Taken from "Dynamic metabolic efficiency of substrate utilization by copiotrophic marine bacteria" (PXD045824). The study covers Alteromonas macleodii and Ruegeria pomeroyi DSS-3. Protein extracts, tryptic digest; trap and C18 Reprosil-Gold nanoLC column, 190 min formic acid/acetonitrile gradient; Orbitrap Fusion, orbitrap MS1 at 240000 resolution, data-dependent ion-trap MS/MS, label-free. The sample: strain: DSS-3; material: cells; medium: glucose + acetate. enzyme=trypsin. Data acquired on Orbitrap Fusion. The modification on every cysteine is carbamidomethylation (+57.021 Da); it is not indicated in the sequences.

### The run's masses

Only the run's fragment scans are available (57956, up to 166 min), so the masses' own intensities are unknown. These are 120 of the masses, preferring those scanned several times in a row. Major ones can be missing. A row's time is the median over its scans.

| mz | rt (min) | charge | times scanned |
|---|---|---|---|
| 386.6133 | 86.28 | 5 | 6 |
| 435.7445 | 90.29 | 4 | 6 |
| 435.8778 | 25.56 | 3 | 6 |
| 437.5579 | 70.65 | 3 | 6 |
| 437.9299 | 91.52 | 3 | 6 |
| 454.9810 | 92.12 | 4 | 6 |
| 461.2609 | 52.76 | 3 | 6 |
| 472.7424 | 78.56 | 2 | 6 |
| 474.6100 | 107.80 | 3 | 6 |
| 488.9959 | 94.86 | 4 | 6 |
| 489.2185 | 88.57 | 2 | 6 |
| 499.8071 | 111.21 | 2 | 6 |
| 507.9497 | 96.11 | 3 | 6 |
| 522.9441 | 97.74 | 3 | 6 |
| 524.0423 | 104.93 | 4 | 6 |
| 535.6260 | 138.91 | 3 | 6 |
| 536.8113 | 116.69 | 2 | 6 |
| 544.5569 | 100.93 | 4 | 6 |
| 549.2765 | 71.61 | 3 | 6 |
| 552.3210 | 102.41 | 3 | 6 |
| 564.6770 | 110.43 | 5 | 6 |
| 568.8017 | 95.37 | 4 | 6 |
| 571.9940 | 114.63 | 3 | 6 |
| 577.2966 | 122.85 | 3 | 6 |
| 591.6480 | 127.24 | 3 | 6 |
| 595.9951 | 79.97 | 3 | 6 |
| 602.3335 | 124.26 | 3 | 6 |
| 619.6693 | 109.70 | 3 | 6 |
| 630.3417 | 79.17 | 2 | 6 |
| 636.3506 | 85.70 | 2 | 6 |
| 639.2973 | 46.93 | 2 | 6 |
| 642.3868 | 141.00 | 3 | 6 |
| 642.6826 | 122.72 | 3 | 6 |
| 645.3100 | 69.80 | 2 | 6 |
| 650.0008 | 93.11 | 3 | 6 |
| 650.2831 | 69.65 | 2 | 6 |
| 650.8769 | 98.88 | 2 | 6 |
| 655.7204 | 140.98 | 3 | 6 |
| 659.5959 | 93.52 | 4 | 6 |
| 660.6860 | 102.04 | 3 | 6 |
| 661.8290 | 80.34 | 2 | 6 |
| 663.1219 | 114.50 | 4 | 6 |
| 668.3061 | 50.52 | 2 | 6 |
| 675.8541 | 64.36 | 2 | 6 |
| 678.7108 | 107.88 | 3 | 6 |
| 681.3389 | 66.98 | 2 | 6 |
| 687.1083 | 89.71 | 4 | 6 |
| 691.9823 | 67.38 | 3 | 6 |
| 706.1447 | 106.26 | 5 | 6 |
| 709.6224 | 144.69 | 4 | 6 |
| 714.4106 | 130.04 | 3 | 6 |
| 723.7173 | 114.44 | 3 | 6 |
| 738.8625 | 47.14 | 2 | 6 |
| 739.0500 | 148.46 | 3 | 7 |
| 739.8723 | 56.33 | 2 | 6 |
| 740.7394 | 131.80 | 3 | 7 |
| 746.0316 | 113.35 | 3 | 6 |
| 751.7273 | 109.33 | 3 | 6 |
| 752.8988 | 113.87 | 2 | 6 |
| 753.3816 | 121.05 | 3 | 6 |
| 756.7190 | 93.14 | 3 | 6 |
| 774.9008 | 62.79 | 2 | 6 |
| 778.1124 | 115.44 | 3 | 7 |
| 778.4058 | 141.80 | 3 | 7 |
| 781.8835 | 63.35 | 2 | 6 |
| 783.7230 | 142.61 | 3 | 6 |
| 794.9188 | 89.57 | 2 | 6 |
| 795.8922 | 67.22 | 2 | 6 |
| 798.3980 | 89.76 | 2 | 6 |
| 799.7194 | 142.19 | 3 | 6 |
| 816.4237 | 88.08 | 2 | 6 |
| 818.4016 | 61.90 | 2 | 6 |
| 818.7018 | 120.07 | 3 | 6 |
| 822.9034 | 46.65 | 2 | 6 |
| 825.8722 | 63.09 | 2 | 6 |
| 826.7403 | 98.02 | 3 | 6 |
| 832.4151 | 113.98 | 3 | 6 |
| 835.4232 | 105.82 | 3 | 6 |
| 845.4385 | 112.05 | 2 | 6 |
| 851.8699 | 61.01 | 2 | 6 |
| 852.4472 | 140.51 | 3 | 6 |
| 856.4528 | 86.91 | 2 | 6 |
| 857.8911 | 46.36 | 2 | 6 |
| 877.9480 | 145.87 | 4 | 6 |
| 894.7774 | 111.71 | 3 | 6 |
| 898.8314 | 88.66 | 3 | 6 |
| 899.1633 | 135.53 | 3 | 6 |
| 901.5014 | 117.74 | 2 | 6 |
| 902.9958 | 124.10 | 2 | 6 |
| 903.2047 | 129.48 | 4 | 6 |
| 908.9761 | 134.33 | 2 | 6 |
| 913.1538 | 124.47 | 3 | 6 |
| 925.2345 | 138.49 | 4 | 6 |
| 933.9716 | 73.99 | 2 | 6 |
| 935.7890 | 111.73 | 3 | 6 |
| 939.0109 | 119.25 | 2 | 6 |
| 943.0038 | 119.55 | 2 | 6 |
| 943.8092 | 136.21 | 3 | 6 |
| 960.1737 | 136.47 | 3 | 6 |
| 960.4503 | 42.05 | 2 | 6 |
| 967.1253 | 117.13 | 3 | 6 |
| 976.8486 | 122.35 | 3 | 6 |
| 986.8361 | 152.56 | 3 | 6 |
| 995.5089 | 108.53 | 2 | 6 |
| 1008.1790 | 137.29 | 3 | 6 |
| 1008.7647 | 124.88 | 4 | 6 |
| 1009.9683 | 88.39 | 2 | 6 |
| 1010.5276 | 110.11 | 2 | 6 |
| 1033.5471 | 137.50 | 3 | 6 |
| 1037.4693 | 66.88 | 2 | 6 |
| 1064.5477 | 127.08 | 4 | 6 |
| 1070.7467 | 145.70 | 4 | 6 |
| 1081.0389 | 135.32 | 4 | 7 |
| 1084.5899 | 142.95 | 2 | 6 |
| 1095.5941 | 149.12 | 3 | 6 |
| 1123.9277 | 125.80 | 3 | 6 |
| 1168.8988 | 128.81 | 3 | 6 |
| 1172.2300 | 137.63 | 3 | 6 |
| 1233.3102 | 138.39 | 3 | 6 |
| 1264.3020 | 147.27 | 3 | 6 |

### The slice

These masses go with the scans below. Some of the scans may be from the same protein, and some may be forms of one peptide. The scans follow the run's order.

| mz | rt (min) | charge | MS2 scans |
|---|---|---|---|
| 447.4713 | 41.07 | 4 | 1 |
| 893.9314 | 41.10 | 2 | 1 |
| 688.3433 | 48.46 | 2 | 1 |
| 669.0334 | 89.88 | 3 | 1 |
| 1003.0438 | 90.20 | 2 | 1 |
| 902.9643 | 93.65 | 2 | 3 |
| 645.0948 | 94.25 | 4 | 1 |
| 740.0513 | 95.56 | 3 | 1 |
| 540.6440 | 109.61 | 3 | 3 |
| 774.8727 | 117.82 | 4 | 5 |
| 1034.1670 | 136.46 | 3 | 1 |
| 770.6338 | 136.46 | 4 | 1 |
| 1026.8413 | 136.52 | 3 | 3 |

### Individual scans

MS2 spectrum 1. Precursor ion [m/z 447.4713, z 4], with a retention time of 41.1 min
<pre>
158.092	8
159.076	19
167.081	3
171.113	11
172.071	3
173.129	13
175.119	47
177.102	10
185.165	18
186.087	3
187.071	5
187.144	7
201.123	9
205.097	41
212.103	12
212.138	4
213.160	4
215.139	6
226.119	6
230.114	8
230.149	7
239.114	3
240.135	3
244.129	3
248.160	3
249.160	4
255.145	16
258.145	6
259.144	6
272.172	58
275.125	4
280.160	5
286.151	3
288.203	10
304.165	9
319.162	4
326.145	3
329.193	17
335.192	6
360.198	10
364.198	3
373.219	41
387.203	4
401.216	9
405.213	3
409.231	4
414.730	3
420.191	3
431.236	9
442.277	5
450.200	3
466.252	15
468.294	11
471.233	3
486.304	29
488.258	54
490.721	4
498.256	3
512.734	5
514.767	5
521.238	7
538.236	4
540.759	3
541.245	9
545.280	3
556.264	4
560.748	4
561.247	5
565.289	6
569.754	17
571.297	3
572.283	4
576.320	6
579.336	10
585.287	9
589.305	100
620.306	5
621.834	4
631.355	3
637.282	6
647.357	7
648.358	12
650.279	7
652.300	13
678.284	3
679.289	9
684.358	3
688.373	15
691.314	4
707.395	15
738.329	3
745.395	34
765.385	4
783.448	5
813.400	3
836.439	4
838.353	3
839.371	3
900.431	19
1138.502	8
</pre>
Potential peptides: {"ASAAYHHTANGGYLTPR": "confident, 99%"}
Protein: Oxidoreductase, FAD-binding protein (SPO0642, Q5LVQ8)
Identified fragments: 158.092 y1-NH3 | 159.076 b2 | 175.119 y1 | 212.103 b3-H2O | 230.114 b3 | 255.145 y2-NH3 | 272.172 y2 | 373.219 y3 | 420.191 b8 2+ | 468.294 y4-H2O | 486.304 y4 | 512.734 b10 2+ | 541.245 b11 2+ | 560.748 b12-H2O 2+ | 561.247 b12-NH3 2+ | 569.754 b12 2+ | 585.287 y11-NH3 2+ | 631.355 y5-H2O | 688.373 y6-H2O | 738.329 b7 | 745.395 y7-H2O | 839.371 b8 | 1138.502 b12
Further peaks fit a co-eluting peptide: FGVTGAGQR (2+), giving 205.097 b2 | 304.165 b3 | 360.198 y3 | 405.213 b4 | 431.236 y4 | 488.258 y5 | 589.305 y6

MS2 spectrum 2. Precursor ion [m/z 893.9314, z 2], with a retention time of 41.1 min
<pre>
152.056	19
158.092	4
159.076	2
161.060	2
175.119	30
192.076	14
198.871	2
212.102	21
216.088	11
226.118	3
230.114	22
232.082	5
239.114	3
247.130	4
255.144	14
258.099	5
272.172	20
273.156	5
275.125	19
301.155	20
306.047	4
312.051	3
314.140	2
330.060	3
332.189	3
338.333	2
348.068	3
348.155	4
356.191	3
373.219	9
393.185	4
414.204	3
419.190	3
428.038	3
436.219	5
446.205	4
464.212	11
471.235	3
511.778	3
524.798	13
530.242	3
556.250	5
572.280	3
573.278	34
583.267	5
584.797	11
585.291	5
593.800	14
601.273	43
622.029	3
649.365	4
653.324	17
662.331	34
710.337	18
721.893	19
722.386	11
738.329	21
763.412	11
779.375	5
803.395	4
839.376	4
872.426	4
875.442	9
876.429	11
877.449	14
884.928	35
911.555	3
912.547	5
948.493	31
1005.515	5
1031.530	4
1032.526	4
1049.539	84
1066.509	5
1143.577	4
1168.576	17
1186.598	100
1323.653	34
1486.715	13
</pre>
Same neutral mass as scan 1, in a different charge state and at about the same time. The peaks in common include that scan's b2, b3, b7, b8, y1, y2 and y3.
Potential peptides: {"ASAAYHHTANGGYLTPR": "confident, 99%"}
Protein: Oxidoreductase, FAD-binding protein (SPO0642, Q5LVQ8)
Identified fragments: 158.092 y1-NH3 | 159.076 b2 | 175.119 y1 | 212.102 b3-H2O | 230.114 b3 | 239.114 int(HT) | 247.130 int(HH-CO) | 255.144 y2-NH3 | 272.172 y2 | 273.156 a4 | 275.125 int(HH) | 301.155 b4 | 356.191 y3-NH3 | 373.219 y3 | 436.219 a5 | 446.205 b5-H2O | 464.212 b5 | 573.278 a6 | 583.267 b6-H2O | 584.797 y11-H2O 2+ | 585.291 y11-NH3 2+ | 593.800 y11 2+ | 601.273 b6 | 649.365 y5 | 653.324 y12-H2O 2+ | 662.331 y12 2+ | 710.337 a7 | 738.329 b7 | 763.412 y7 | 779.375 y14 2+ | 839.376 b8 | 877.449 y8 | 884.928 parent-H2O 2+ | 948.493 y9 | 1031.530 y10-H2O | 1032.526 y10-H2O M+1 | 1049.539 y10 | 1168.576 y11-H2O | 1186.598 y11 | 1323.653 y12 | 1486.715 y13

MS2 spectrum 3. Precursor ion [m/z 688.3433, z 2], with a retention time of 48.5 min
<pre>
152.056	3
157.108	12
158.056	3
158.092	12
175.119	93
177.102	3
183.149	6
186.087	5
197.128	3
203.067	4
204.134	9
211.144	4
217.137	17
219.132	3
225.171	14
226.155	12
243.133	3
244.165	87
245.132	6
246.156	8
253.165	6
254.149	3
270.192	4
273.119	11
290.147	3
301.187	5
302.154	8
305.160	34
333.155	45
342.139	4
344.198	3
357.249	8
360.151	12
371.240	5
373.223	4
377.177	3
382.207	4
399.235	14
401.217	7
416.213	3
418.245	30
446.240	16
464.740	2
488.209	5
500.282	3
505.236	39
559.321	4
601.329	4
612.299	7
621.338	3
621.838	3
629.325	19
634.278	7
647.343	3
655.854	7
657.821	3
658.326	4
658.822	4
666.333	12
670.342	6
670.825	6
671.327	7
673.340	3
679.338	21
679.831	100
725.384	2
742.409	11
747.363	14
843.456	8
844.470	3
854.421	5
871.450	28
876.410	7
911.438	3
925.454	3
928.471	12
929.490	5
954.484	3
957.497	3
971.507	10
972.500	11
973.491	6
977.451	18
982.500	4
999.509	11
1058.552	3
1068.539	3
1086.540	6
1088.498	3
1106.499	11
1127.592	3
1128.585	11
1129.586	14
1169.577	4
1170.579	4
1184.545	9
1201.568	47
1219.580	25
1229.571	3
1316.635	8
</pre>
Potential peptides: {"RLETEIEGASDR": "confident, 99%"}
Protein: Acyltransferase family protein (SPO0339, Q5LXD2)
Identified fragments: 157.108 y1-H2O | 158.092 y1-NH3 | 175.119 y1 | 203.067 int(SD) | 243.133 int(LE) | 253.165 b2-NH3 | 270.192 b2 | 273.119 y2-NH3 | 290.147 y2 | 360.151 y3-NH3 | 371.240 a3 | 377.177 y3 | 382.207 b3-NH3 | 399.235 b3 | 464.740 b8 2+ | 488.209 y5-NH3 | 500.282 b4 | 505.236 y5 | 601.329 a5 | 612.299 b5-NH3 | 629.325 b5 | 634.278 y6 | 679.338 parent-H2O 2+ | 679.831 parent-NH3 2+ | 725.384 b6-NH3 | 742.409 b6 | 747.363 y7 | 843.456 a7 | 854.421 b7-NH3 | 871.450 b7 | 876.410 y8 | 911.438 b8-NH3 | 928.471 b8 | 977.451 y9 | 999.509 b9 | 1058.552 a10 | 1068.539 b10-H2O | 1086.540 b10 | 1106.499 y10 | 1184.545 b11-NH3 | 1201.568 b11 | 1219.580 y11

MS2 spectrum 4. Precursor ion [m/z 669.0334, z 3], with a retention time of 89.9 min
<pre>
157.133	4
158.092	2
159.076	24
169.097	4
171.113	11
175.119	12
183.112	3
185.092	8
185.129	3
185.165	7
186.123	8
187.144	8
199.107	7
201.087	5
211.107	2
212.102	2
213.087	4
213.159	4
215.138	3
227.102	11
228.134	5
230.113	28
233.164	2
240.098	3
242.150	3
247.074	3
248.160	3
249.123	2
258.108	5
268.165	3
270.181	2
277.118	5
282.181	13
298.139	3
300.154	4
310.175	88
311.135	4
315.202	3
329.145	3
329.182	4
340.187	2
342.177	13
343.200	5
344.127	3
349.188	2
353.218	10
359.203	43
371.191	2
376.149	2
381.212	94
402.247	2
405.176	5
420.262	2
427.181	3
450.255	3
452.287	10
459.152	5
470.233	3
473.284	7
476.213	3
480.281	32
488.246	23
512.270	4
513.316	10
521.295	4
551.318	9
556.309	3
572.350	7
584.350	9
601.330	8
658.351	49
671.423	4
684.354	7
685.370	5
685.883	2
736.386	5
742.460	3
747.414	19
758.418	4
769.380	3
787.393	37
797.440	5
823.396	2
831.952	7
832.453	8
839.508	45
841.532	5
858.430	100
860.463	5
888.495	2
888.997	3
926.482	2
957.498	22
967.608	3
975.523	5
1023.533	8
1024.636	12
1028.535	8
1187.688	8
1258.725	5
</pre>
Potential peptides: {"SAALFEQAYGKPAVVALNR": "confident, 99%"}
Protein: Oxidoreductase, FAD-binding protein (SPO0642, Q5LVQ8)
Identified fragments: 158.092 y1-NH3 | 159.076 b2 | 175.119 y1 | 212.102 b3-H2O | 230.113 b3 | 315.202 a4 | 343.200 b4 | 402.247 y3 | 420.262 y8 2+ | 473.284 y4 | 572.350 y5 | 671.423 y6 | 742.460 y7 | 758.418 y14 2+ | 831.952 y15 2+ | 832.453 y15 2+ M+1 | 839.508 y8 | 888.495 y16 2+ | 888.997 y16 2+ M+1 | 967.608 y9 | 1024.636 y10 | 1187.688 y11 | 1258.725 y12
Further peaks fit a co-eluting peptide: TINLNPEAEPEIYATTTK (3+), giving 215.138 b2 | 248.160 y2 | 329.182 b3 | 450.255 y4 | 521.295 y5 | 556.309 b5 | 684.354 y6 | 797.440 y7 | 926.482 y8 | 1023.533 y9

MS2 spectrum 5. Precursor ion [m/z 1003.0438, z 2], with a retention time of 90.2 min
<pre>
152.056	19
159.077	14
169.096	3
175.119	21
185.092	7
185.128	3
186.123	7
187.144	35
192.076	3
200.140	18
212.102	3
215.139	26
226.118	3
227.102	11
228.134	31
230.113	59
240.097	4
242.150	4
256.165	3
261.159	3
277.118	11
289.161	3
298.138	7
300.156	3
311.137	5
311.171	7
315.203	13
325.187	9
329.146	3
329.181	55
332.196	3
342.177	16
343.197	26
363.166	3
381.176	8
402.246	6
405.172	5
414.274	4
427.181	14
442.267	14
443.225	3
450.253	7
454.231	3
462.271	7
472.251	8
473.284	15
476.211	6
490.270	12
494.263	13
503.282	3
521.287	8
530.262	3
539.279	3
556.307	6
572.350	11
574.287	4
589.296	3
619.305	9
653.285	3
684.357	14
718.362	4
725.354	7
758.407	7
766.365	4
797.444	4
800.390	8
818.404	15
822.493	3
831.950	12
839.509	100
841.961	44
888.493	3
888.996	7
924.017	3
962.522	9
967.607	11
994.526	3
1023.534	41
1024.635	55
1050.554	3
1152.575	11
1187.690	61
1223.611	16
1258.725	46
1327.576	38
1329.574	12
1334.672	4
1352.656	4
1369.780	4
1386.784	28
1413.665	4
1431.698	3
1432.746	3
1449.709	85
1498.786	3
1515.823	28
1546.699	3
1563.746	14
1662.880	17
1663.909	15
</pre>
The same neutral mass as scan 4, at another charge and at about the same time. Recurring here: that scan's y4, y5, y8, y9, y11, y12, y15 2+ and y16 2+.
Potential peptides: {"SAALFEQAYGKPAVVALNR": "confident, 99%"}
Protein: Oxidoreductase, FAD-binding protein (SPO0642, Q5LVQ8)
Identified fragments: 159.077 b2 | 169.096 int(PA) | 175.119 y1 | 185.128 int(AL) | 186.123 int(GK) | 200.140 int(LN-CO) | 212.102 b3-H2O | 228.134 int(LN) | 230.113 b3 | 256.165 int(AAL) | 261.159 int(LF) | 277.118 int(FE) | 289.161 y2 | 311.137 int(EQA-H2O) | 315.203 a4 | 325.187 b4-H2O | 329.146 int(EQA) | 332.196 int(ALF) | 343.197 b4 | 363.166 int(QAY) | 402.246 y3 | 462.271 a5 | 472.251 b5-H2O | 473.284 y4 | 476.211 int(FEQA) | 490.270 b5 | 572.350 y5 | 619.305 b6 | 800.390 b8-H2O | 818.404 b8 | 831.950 y15 2+ | 839.509 y8 | 888.493 y16 2+ | 924.017 y17 2+ | 967.607 y9 | 994.526 parent-NH3 2+ | 1187.690 y11 | 1258.725 y12 | 1334.672 b13 | 1386.784 y13 | 1515.823 y14 | 1662.880 y15
Further peaks fit a co-eluting peptide: TINLNPEAEPEIYATTTK (2+), giving 215.139 b2 | 329.181 b3 | 442.267 b4 | 450.253 y4 | 556.307 b5 | 684.357 y6 | 797.444 y7 | 1023.534 y9 | 1152.575 y10 | 1223.611 y11 | 1352.656 y12 | 1449.709 y13 | 1563.746 y14

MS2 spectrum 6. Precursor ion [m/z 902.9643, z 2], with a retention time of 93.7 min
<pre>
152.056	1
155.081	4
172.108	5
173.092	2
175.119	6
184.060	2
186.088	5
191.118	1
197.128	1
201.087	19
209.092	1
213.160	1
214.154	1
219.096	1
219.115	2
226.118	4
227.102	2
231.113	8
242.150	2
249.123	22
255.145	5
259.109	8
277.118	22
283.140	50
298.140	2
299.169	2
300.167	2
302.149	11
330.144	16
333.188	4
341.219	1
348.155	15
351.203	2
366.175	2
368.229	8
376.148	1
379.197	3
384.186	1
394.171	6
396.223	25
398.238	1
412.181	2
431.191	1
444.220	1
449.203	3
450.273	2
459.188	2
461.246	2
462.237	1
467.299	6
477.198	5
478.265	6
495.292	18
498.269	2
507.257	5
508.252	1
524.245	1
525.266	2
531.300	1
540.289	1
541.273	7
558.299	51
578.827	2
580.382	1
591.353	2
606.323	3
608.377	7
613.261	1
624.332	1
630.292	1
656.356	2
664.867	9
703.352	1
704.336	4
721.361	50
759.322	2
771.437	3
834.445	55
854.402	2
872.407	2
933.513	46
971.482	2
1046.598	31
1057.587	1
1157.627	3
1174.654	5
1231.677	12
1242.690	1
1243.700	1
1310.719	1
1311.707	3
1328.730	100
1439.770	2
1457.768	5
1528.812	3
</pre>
Potential peptides: {"EFAEPGQLVIYPQGTR": "confident, 99%"}
Protein: Acyltransferase family protein (SPO0339, Q5LXD2)
Identified fragments: 155.081 int(PG) | 173.092 int(AE-CO) | 175.119 y1 | 186.088 int(GQ) | 191.118 int(FA-CO) | 201.087 int(AE) | 209.092 int(EP-H2O) | 213.160 int(LV) | 214.154 int(QL-CO) | 219.115 int(FA) | 226.118 int(PQ) | 227.102 int(EP) | 242.150 int(QL) | 249.123 a2 | 259.109 b2-H2O | 277.118 b2 | 283.140 int(PGQ) | 298.140 int(AEP) | 299.169 int(GQL) | 330.144 b3-H2O | 333.188 y3 | 341.219 int(QLV) | 348.155 b3 | 384.186 int(PQGT) | 396.223 int(PGQL) | 398.238 int(GQLV) | 412.181 int(EPGQ) | 444.220 y4-NH3 | 449.203 a4 | 459.188 b4-H2O | 461.246 y4 | 477.198 b4 | 495.292 int(PGQLV) | 540.289 y5-H2O | 541.273 y5-NH3 | 558.299 y5 | 578.827 y10-H2O 2+ | 608.377 int(PGQLVI) | 613.261 b6-H2O | 656.356 y12-NH3 2+ | 664.867 y12 2+ | 703.352 y6-H2O | 704.336 y6-NH3 | 721.361 y6 | 759.322 b7 | 834.445 y7 | 854.402 b8-H2O | 872.407 b8 | 933.513 y8 | 971.482 b9 | 1046.598 y9 | 1157.627 y10-NH3 | 1174.654 y10 | 1231.677 y11 | 1310.719 y12-H2O | 1311.707 y12-NH3 | 1328.730 y12 | 1439.770 y13-H2O | 1457.768 y13 | 1528.812 y14

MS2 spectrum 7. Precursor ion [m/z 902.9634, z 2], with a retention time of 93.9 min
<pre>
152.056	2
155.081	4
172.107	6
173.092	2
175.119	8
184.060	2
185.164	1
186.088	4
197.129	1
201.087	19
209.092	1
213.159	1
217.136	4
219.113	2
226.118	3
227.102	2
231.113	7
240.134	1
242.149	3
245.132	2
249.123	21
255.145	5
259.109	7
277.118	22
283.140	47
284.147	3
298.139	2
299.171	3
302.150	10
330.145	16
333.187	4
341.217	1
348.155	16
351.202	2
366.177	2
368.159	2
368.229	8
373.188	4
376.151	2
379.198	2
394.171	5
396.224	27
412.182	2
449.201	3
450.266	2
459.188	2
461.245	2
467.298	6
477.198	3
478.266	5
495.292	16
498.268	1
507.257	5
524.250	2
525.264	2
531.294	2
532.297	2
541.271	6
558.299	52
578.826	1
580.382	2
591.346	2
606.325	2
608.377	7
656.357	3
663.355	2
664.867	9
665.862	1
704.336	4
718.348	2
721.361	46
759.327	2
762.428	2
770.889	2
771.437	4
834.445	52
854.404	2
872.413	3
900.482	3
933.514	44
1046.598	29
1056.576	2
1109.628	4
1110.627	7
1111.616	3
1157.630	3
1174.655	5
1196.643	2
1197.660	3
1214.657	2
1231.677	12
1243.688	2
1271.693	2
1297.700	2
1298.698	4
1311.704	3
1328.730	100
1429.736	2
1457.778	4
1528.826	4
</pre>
Same precursor as scan 6 and at about the same time. The peaks in common include scan 6's y7, y8, y9, y10, y11, y12, y12 2+ and y13.
Potential peptides: {"EFAEPGQLVIYPQGTR": "confident, 99%"}
Protein: Acyltransferase family protein (SPO0339, Q5LXD2)
Identified fragments: 155.081 int(PG) | 173.092 int(AE-CO) | 175.119 y1 | 185.164 int(LV-CO) | 186.088 int(GQ) | 201.087 int(AE) | 209.092 int(EP-H2O) | 213.159 int(LV) | 219.113 int(FA) | 226.118 int(PQ) | 227.102 int(EP) | 242.149 int(QL) | 249.123 a2 | 259.109 b2-H2O | 277.118 b2 | 283.140 int(PGQ) | 298.139 int(AEP) | 299.171 int(GQL) | 330.145 b3-H2O | 333.187 y3 | 341.217 int(QLV) | 348.155 b3 | 396.224 int(PGQL) | 412.182 int(EPGQ) | 449.201 a4 | 459.188 b4-H2O | 461.245 y4 | 477.198 b4 | 495.292 int(PGQLV) | 541.271 y5-NH3 | 558.299 y5 | 578.826 y10-H2O 2+ | 608.377 int(PGQLVI) | 656.357 y12-NH3 2+ | 664.867 y12 2+ | 704.336 y6-NH3 | 721.361 y6 | 759.327 b7 | 834.445 y7 | 854.404 b8-H2O | 872.413 b8 | 933.514 y8 | 1046.598 y9 | 1157.630 y10-NH3 | 1174.655 y10 | 1214.657 y11-NH3 | 1231.677 y11 | 1311.704 y12-NH3 | 1328.730 y12 | 1457.778 y13

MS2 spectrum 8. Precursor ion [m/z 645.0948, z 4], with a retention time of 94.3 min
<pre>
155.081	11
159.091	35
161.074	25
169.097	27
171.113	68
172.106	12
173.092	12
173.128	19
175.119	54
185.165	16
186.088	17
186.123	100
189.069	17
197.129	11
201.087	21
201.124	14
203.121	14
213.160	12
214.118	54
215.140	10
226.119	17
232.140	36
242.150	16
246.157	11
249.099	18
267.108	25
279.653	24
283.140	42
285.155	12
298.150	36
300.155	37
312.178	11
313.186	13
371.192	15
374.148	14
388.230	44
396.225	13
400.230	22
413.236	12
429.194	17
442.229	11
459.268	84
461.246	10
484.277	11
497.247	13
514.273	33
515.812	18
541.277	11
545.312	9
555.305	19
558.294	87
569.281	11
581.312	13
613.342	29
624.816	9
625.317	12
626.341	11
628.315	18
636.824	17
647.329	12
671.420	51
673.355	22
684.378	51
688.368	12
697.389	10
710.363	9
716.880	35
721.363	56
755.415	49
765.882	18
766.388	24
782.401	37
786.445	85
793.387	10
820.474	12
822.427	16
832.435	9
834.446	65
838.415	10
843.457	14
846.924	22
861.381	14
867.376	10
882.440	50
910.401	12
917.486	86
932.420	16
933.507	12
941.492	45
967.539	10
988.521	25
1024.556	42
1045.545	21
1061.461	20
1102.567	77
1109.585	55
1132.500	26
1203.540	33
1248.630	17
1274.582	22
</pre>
Potential peptides: {"MVKDVAKEFAEPGQLVIYPQGTR as its M+1 isotope": "fairly confident, 90%"}
Protein: Acyltransferase family protein (SPO0339, Q5LXD2)
Identified fragments: 175.119 y1 | 203.121 a2 | 279.653 y5 2+ | 283.140 int(PGQ) | 396.225 int(PGQL) | 461.246 y4 | 541.277 y5-NH3 | 558.294 y5 | 624.816 b11 2+ | 625.317 b11 2+ M+1 | 721.363 y6 | 755.415 b7-NH3 | 765.882 b14 2+ | 766.388 b14 2+ M+1 | 822.427 b15 2+ | 834.446 y7 | 933.507 y8 | 1102.567 b10-NH3 | 1109.585 y20 2+ | 1248.630 b11

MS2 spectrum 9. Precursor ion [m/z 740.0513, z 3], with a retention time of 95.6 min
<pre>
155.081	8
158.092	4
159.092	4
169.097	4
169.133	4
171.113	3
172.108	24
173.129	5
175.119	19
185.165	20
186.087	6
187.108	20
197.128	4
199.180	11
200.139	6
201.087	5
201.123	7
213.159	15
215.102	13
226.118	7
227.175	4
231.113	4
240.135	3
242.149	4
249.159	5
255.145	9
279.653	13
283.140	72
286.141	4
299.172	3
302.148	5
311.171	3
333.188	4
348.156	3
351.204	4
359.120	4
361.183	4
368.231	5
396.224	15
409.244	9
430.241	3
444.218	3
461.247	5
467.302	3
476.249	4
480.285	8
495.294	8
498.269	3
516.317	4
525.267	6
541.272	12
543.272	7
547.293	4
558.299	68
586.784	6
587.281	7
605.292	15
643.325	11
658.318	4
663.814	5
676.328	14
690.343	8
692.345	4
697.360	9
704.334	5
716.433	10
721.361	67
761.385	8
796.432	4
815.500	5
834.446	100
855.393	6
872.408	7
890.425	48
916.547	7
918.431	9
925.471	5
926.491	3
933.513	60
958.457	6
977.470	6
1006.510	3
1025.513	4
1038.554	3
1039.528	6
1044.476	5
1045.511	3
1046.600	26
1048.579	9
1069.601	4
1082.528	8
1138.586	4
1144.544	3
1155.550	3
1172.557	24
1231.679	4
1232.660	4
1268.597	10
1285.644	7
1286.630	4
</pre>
Relative to scan 6, this peptide measures about 413.22 Da heavier. Shared peaks include that scan's y3, y4, y5, y6, y7, y8, y9 and y11. Shifted by that mass: that scan's b2 to 690.343 (b6 here), b3 to 761.385 (b7 here), b4 to 890.425 (b8 here), b7 to 1172.557 (b11 here), b8 to 1285.644 (b12 here).
Potential peptides: {"DVAKEFAEPGQLVIYPQGTR": "confident, 99%"}
Protein: Acyltransferase family protein (SPO0339, Q5LXD2)
Identified fragments: 155.081 int(PG) | 158.092 y1-NH3 | 171.113 int(VA) | 175.119 y1 | 185.165 int(LV-CO) | 186.087 int(GQ) | 187.108 a2 | 200.139 int(AK) | 201.087 int(AE) | 213.159 int(LV) | 215.102 b2 | 226.118 int(PQ) | 242.149 int(QL) | 279.653 y5 2+ | 283.140 int(PGQ) | 286.141 b3 | 299.172 int(GQL) | 333.188 y3 | 348.156 int(EFA) | 361.183 y6 2+ | 396.224 b4-H2O | 444.218 y4-NH3 | 461.247 y4 | 476.249 int(AKEF) | 495.294 int(PGQLV) | 525.267 b5-H2O | 541.272 y5-NH3 | 543.272 b5 | 558.299 y5 | 586.784 b11 2+ | 587.281 b11 2+ M+1 | 643.325 b12 2+ | 690.343 b6 | 704.334 y6-NH3 | 721.361 y6 | 761.385 b7 | 834.446 y7 | 872.408 b8-H2O | 890.425 b8 | 933.513 y8 | 1046.600 y9 | 1172.557 b11 | 1231.679 y11 | 1285.644 b12
Further peaks fit a co-eluting peptide: ILQGTVTSDANAQTVTVLVER (3+), giving 227.175 b2 | 516.317 y4 | 716.433 y6 | 815.500 y7 | 916.547 y8

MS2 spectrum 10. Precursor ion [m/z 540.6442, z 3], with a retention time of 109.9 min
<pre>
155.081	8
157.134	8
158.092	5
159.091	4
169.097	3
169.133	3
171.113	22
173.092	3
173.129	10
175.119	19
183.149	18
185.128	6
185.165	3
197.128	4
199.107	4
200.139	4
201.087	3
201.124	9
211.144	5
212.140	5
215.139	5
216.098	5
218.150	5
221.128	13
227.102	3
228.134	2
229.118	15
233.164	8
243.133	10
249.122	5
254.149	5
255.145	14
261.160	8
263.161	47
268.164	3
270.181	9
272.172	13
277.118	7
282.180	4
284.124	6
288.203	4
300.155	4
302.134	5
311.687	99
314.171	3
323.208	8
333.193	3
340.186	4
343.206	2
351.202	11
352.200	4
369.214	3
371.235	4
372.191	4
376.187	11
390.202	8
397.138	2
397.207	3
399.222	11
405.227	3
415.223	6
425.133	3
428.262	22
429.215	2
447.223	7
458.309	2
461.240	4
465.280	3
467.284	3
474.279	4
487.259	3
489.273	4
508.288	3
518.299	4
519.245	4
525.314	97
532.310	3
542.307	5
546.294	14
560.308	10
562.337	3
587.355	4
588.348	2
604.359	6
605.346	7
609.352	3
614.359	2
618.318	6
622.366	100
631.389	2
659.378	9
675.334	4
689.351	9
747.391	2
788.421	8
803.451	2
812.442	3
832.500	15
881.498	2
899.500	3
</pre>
Potential peptides: {"AVVEFLEPIPPGVPR": "confident, 99%"}
Protein: Acyltransferase family protein (SPO0339, Q5LXD2)
Identified fragments: 155.081 int(PG) | 158.092 y1-NH3 | 169.133 int(VP-CO) | 171.113 b2 | 175.119 y1 | 183.149 int(PI-CO) | 197.128 int(VP) | 199.107 int(EP-CO) | 201.124 int(VE-CO) | 211.144 int(PI) | 215.139 int(LE-CO) | 227.102 int(EP) | 229.118 int(VE) | 233.164 int(FL-CO) | 243.133 int(LE) | 249.122 int(EF-CO) | 254.149 int(PGV) | 255.145 y2-NH3 | 261.160 int(FL) | 263.161 y5 2+ | 270.181 b3 | 272.172 y2 | 277.118 int(EF) | 311.687 y6 2+ | 340.186 int(LEP) | 351.202 int(PPGV) | 372.191 int(EFL-H2O) | 376.187 int(VEF) | 390.202 int(EFL) | 399.222 b4 | 428.262 y4 | 487.259 int(FLEP) | 489.273 int(VEFL) | 508.288 y5-NH3 | 518.299 a5 | 519.245 int(EFLE) | 525.314 y5 | 546.294 b5 | 605.346 y6-NH3 | 622.366 y6 | 659.378 b6 | 788.421 b7 | 832.500 y8

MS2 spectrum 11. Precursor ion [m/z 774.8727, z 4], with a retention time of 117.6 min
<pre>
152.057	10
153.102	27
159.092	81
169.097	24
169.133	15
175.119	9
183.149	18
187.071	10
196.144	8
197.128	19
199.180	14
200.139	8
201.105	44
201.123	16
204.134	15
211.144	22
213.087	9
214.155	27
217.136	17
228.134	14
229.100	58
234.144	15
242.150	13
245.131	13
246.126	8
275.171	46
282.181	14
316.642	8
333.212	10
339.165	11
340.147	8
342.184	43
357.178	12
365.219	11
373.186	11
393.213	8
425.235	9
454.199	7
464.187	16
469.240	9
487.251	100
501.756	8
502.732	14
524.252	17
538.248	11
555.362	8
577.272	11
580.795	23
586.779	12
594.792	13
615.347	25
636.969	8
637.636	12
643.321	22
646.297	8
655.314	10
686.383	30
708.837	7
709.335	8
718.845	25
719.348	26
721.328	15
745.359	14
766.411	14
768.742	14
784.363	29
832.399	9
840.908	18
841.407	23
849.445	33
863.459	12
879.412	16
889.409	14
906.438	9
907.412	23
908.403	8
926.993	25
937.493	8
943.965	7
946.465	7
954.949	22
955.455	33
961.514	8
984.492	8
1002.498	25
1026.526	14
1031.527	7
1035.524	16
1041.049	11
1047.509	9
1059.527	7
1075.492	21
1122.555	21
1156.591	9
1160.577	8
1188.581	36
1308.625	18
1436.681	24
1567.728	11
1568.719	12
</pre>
Potential peptides: {"IPAPGGHDLSGWPMLMGAGESWYAKPDAGK": "confident, 99%"}
Protein: Oxidoreductase, FAD-binding protein (SPO0642, Q5LVQ8)
Identified fragments: 159.092 imm. W | 169.097 int(PA) | 183.149 a2 | 187.071 int(GE) | 200.139 int(AK) | 201.105 int(PM-CO) | 201.123 int(LS) | 204.134 y2 | 211.144 b2 | 213.087 int(PD) | 217.136 int(ML-CO) | 229.100 int(PM) | 245.131 int(ML) | 275.171 y3 | 282.181 b3 | 342.184 int(PML) | 373.186 b8 2+ | 464.187 int(PGGHD) | 469.240 y5-H2O | 487.251 y5 | 501.756 b11 2+ | 577.272 int(PGGHDL) | 594.792 b12 2+ | 615.347 y6 | 636.969 y18 3+ | 643.321 b13 2+ | 646.297 y12-NH3 2+ | 686.383 y7 | 708.837 b14 2+ | 709.335 b14 2+ M+1 | 718.845 y14 2+ | 719.348 y14 2+ M+1 | 745.359 b8 | 784.363 y15 2+ | 832.399 y16-NH3 2+ | 840.908 y16 2+ | 841.407 y16 2+ M+1 | 849.445 y8 | 906.438 y17 2+ | 954.949 y18 2+ | 955.455 y18 2+ M+1 | 984.492 b11-H2O | 1002.498 b11 | 1035.524 y9 | 1122.555 y10 | 1160.577 a12 | 1188.581 b12 | 1308.625 y12 | 1436.681 y14 | 1567.728 y15 | 1568.719 y15 M+1

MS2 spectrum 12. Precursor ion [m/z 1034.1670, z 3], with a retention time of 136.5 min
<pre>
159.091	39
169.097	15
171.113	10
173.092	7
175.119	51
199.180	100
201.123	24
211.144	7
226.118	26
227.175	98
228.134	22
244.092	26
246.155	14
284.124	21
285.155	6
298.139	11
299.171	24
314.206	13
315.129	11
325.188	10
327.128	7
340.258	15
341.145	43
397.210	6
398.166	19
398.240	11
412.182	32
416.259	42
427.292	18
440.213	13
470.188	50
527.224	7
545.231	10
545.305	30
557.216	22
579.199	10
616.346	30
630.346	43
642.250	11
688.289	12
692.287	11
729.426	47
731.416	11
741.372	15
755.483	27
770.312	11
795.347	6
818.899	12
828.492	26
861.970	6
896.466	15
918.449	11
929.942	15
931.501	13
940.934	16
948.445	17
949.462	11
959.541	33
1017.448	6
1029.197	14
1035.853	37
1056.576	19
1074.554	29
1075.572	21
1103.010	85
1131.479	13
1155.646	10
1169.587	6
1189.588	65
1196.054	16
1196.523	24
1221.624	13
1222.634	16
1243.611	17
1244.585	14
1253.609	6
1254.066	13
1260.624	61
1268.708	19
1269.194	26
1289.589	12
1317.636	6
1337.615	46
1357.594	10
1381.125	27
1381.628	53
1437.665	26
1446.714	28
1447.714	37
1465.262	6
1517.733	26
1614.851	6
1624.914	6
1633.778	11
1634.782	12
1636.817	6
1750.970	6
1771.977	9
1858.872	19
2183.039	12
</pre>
Potential peptides: {"LIISPADADPVEPQDAWADDMVLAEGLAR with a sodium ion in place of a proton (+21.982 Da); the site is not settled": "fairly confident, 90%"}
Protein: Oxidoreductase, FAD-binding protein (SPO0642, Q5LVQ8)
Identified fragments: 159.091 imm. W | 169.097 int(PA) | 171.113 int(GL) | 175.119 y1 | 199.180 a2 | 201.123 int(IS) | 226.118 int(PQ) | 227.175 b2 | 244.092 int(QD) | 246.155 y2 | 284.124 int(PAD) | 314.206 int(IIS) | 315.129 int(QDA) | 340.258 b3 | 341.145 int(PQD) | 412.182 int(PQDA) | 416.259 y4 | 427.292 b4 | 470.188 int(PADAD) | 545.305 y5 | 616.346 y6 | 688.289 int(PVE(na)PQD) | 729.426 y7 | 828.492 y8 | 896.466 b9 | 959.541 y9 | 1074.554 y10 | 1103.010 y20 2+ | 1189.588 y11 | 1196.054 y22 2+ | 1243.611 b12 | 1260.624 y12 | 1337.615 y25 2+ | 1381.125 y26 2+ | 1381.628 y26 2+ M+1 | 1437.665 y27 2+ | 1446.714 y13 | 1447.714 y13 M+1 | 1517.733 y14

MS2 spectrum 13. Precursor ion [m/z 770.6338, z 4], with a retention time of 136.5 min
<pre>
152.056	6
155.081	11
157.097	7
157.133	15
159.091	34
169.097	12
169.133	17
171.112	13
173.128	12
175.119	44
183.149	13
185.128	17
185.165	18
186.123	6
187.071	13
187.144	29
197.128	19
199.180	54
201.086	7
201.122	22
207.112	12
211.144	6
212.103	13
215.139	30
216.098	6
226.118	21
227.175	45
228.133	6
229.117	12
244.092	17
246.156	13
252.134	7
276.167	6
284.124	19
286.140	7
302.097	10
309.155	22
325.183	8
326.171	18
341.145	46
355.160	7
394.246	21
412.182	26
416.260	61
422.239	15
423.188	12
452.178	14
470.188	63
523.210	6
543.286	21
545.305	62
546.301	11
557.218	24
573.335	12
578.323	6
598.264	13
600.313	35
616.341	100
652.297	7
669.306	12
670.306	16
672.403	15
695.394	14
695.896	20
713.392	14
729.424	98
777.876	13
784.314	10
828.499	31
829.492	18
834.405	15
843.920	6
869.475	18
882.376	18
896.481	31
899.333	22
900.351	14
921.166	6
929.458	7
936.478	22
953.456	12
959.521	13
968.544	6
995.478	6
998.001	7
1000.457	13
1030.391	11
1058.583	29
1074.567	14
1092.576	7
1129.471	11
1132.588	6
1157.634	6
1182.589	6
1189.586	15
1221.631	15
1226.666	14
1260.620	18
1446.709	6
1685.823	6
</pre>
Potential peptides: {"LIISPADADPVEPQDAWADDMVLAEGLAR as its M+1 isotope": "fairly confident, 90%", "LIVSPAEADPVEPQDAWADDMVLAEGLAR as its M+1 isotope": "doubtful, 5%"}
Protein: Oxidoreductase, FAD-binding protein (SPO0642, Q5LVQ8)
Identified fragments (first sequence): 159.091 imm. W | 175.119 y1 | 199.180 a2 | 227.175 b2 | 246.156 y2 | 284.124 int(PAD) | 302.097 int(DAD) | 326.171 int(PVE) | 341.145 int(PQD) | 355.160 int(EPQ) | 412.182 int(PQDA) | 416.260 y4 | 470.188 int(EPQD) | 545.305 y5 | 598.264 int(PQDAW) | 616.341 y6 | 729.424 y7 | 828.499 y8 | 896.481 b9 | 929.458 y17 2+ | 959.521 y9 | 1074.567 y10 | 1092.576 b11 | 1189.586 y11 | 1221.631 b12 | 1260.620 y12 | 1446.709 y13

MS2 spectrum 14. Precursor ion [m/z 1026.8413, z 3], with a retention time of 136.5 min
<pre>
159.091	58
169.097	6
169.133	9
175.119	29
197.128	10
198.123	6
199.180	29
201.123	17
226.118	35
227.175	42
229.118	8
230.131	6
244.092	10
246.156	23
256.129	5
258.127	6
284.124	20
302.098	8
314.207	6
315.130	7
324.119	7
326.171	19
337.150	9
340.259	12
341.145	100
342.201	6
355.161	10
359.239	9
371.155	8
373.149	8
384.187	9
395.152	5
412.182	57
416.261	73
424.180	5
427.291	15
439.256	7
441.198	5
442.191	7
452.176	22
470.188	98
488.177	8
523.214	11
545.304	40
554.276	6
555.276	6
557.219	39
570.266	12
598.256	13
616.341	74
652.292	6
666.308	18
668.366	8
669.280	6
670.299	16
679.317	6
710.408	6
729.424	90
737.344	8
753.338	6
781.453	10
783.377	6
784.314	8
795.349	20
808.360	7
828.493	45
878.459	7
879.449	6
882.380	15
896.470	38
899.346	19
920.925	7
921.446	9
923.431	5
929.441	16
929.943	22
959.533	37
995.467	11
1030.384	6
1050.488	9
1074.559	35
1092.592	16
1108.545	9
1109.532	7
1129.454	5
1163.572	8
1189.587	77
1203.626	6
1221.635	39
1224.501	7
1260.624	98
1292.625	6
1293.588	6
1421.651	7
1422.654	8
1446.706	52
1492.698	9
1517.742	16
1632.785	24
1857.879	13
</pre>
Against scan 12, this peptide measures about 21.98 Da lighter. Shared peaks include scan 12's y7, y8, y9, y10, y11, y12, y13 and y14. Moved by the same mass: scan 12's b12 to 1221.635.
Potential peptides: {"LIISPADADPVEPQDAWADDMVLAEGLAR": "confident, 99%"}
Protein: Oxidoreductase, FAD-binding protein (SPO0642, Q5LVQ8)
Identified fragments: 159.091 imm. W | 169.097 int(PA) | 169.133 int(PV-CO) | 175.119 y1 | 197.128 int(PV) | 198.123 int(PQ-CO) | 199.180 a2 | 201.123 int(IS) | 226.118 int(PQ) | 227.175 b2 | 244.092 int(QD) | 246.156 y2 | 256.129 int(SPA) | 284.124 int(PAD) | 302.098 int(DAD) | 314.207 int(IIS) | 315.130 int(QDA) | 326.171 int(PVE) | 337.150 int(EPQ-H2O) | 340.259 b3 | 341.145 int(PQD) | 355.161 int(EPQ) | 359.239 y3 | 371.155 int(SPAD) | 373.149 int(DAW) | 412.182 int(PQDA) | 416.261 y4 | 427.291 b4 | 441.198 int(DPVE) | 470.188 int(EPQD) | 488.177 int(WADD) | 545.304 y5 | 616.341 y6 | 666.308 int(PVEPQD) | 710.408 b7 | 729.424 y7 | 828.493 y8 | 878.459 b9-H2O | 896.470 b9 | 920.925 y17-NH3 2+ | 929.441 y17 2+ | 929.943 y17 2+ M+1 | 959.533 y9 | 1074.559 y10 | 1092.592 b11 | 1189.587 y11 | 1203.626 b12-H2O | 1221.635 b12 | 1260.624 y12 | 1446.706 y13 | 1517.742 y14 | 1857.879 y17
Further peaks fit a co-eluting peptide: DLLSMAEELEIENASTMR (2+), giving 229.118 b2 | 342.201 b3 | 679.317 y6 | 808.360 y7 | 921.446 y8 | 1050.488 y9 | 1163.572 y10 | 1421.651 y12 | 1492.698 y13

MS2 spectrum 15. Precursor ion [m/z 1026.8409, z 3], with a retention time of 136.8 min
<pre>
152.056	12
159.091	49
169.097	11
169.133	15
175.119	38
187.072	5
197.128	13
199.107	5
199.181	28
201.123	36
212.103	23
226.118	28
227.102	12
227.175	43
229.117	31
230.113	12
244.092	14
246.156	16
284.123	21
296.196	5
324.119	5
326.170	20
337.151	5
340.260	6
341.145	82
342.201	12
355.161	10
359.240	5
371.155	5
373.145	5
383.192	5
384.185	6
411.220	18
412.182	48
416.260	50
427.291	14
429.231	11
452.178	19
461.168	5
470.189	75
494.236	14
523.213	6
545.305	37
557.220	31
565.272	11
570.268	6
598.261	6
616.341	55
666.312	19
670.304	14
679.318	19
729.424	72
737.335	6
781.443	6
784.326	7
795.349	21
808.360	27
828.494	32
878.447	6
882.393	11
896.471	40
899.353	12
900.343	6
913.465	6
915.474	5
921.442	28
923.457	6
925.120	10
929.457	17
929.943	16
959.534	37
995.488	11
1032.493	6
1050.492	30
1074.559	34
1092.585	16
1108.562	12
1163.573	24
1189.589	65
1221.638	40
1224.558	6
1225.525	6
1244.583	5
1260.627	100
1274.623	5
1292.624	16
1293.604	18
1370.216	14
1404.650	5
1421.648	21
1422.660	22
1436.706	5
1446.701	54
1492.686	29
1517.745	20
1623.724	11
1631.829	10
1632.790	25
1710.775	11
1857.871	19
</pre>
The same precursor as scan 14 and at about the same time. The peaks in common include scan 14's y8, y9, y10, y11, y12, y13, y14 and y17.
Potential peptides: {"LIISPADADPVEPQDAWADDMVLAEGLAR": "confident, 99%"}
Protein: Oxidoreductase, FAD-binding protein (SPO0642, Q5LVQ8)
Identified fragments: 159.091 imm. W | 169.097 int(PA) | 169.133 int(PV-CO) | 175.119 y1 | 187.072 int(AD) | 197.128 int(PV) | 199.107 int(EP-CO) | 199.181 a2 | 201.123 int(IS) | 226.118 int(PQ) | 227.102 int(EP) | 227.175 b2 | 229.117 int(VE) | 244.092 int(QD) | 246.156 y2 | 284.123 int(PAD) | 326.170 int(PVE) | 337.151 int(EPQ-H2O) | 340.260 b3 | 341.145 int(PQD) | 355.161 int(EPQ) | 359.240 y3 | 371.155 int(SPAD) | 383.192 int(ADPV) | 412.182 int(PQDA) | 416.260 y4 | 427.291 b4 | 461.168 int(DDMV) | 470.189 int(EPQD) | 545.305 y5 | 598.261 int(PQDAW) | 616.341 y6 | 666.312 int(PVEPQD) | 729.424 y7 | 781.443 b8 | 828.494 y8 | 896.471 b9 | 959.534 y9 | 1074.559 y10 | 1092.585 b11 | 1189.589 y11 | 1221.638 b12 | 1260.627 y12 | 1446.701 y13 | 1517.745 y14 | 1857.871 y17

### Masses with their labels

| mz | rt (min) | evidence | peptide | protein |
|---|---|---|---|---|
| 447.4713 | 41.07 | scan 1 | ASAAYHHTANGGYLTPR | Oxidoreductase, FAD-binding protein (Q5LVQ8) |
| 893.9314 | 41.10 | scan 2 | ASAAYHHTANGGYLTPR | Oxidoreductase, FAD-binding protein (Q5LVQ8) |
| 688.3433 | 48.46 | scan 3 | RLETEIEGASDR | Acyltransferase family protein (Q5LXD2) |
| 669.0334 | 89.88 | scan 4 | SAALFEQAYGKPAVVALNR | Oxidoreductase, FAD-binding protein (Q5LVQ8) |
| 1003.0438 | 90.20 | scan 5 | SAALFEQAYGKPAVVALNR | Oxidoreductase, FAD-binding protein (Q5LVQ8) |
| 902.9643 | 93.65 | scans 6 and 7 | EFAEPGQLVIYPQGTR | Acyltransferase family protein (Q5LXD2) |
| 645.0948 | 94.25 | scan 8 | MVKDVAKEFAEPGQLVIYPQGTR as its M+1 isotope | Acyltransferase family protein (Q5LXD2) |
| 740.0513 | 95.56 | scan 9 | DVAKEFAEPGQLVIYPQGTR | Acyltransferase family protein (Q5LXD2) |
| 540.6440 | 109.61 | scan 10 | AVVEFLEPIPPGVPR | Acyltransferase family protein (Q5LXD2) |
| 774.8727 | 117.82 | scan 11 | IPAPGGHDLSGWPMLMGAGESWYAKPDAGK | Oxidoreductase, FAD-binding protein (Q5LVQ8) |
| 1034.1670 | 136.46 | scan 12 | LIISPADADPVEPQDAWADDMVLAEGLAR plus a sodium ion in place of a proton (+21.982 Da), site not determined | Oxidoreductase, FAD-binding protein (Q5LVQ8) |
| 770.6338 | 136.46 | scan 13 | LIISPADADPVEPQDAWADDMVLAEGLAR as its M+1 isotope | Oxidoreductase, FAD-binding protein (Q5LVQ8) |
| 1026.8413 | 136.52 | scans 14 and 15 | LIISPADADPVEPQDAWADDMVLAEGLAR | Oxidoreductase, FAD-binding protein (Q5LVQ8) |

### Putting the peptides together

- Scans 1, 2, 4, 5, 11, 12, 13, 14 and 15: 4 peptides of Oxidoreductase, FAD-binding protein (SPO0642, Q5LVQ8). These scans cover residues 43-78 and 213-271 of its 356 residues.
- Scans 3, 6, 7, 8, 9 and 10: 5 peptides of Acyltransferase family protein (SPO0339, Q5LXD2). These scans cover residues 131-153, 200-214 and 220-231 of its 243 residues.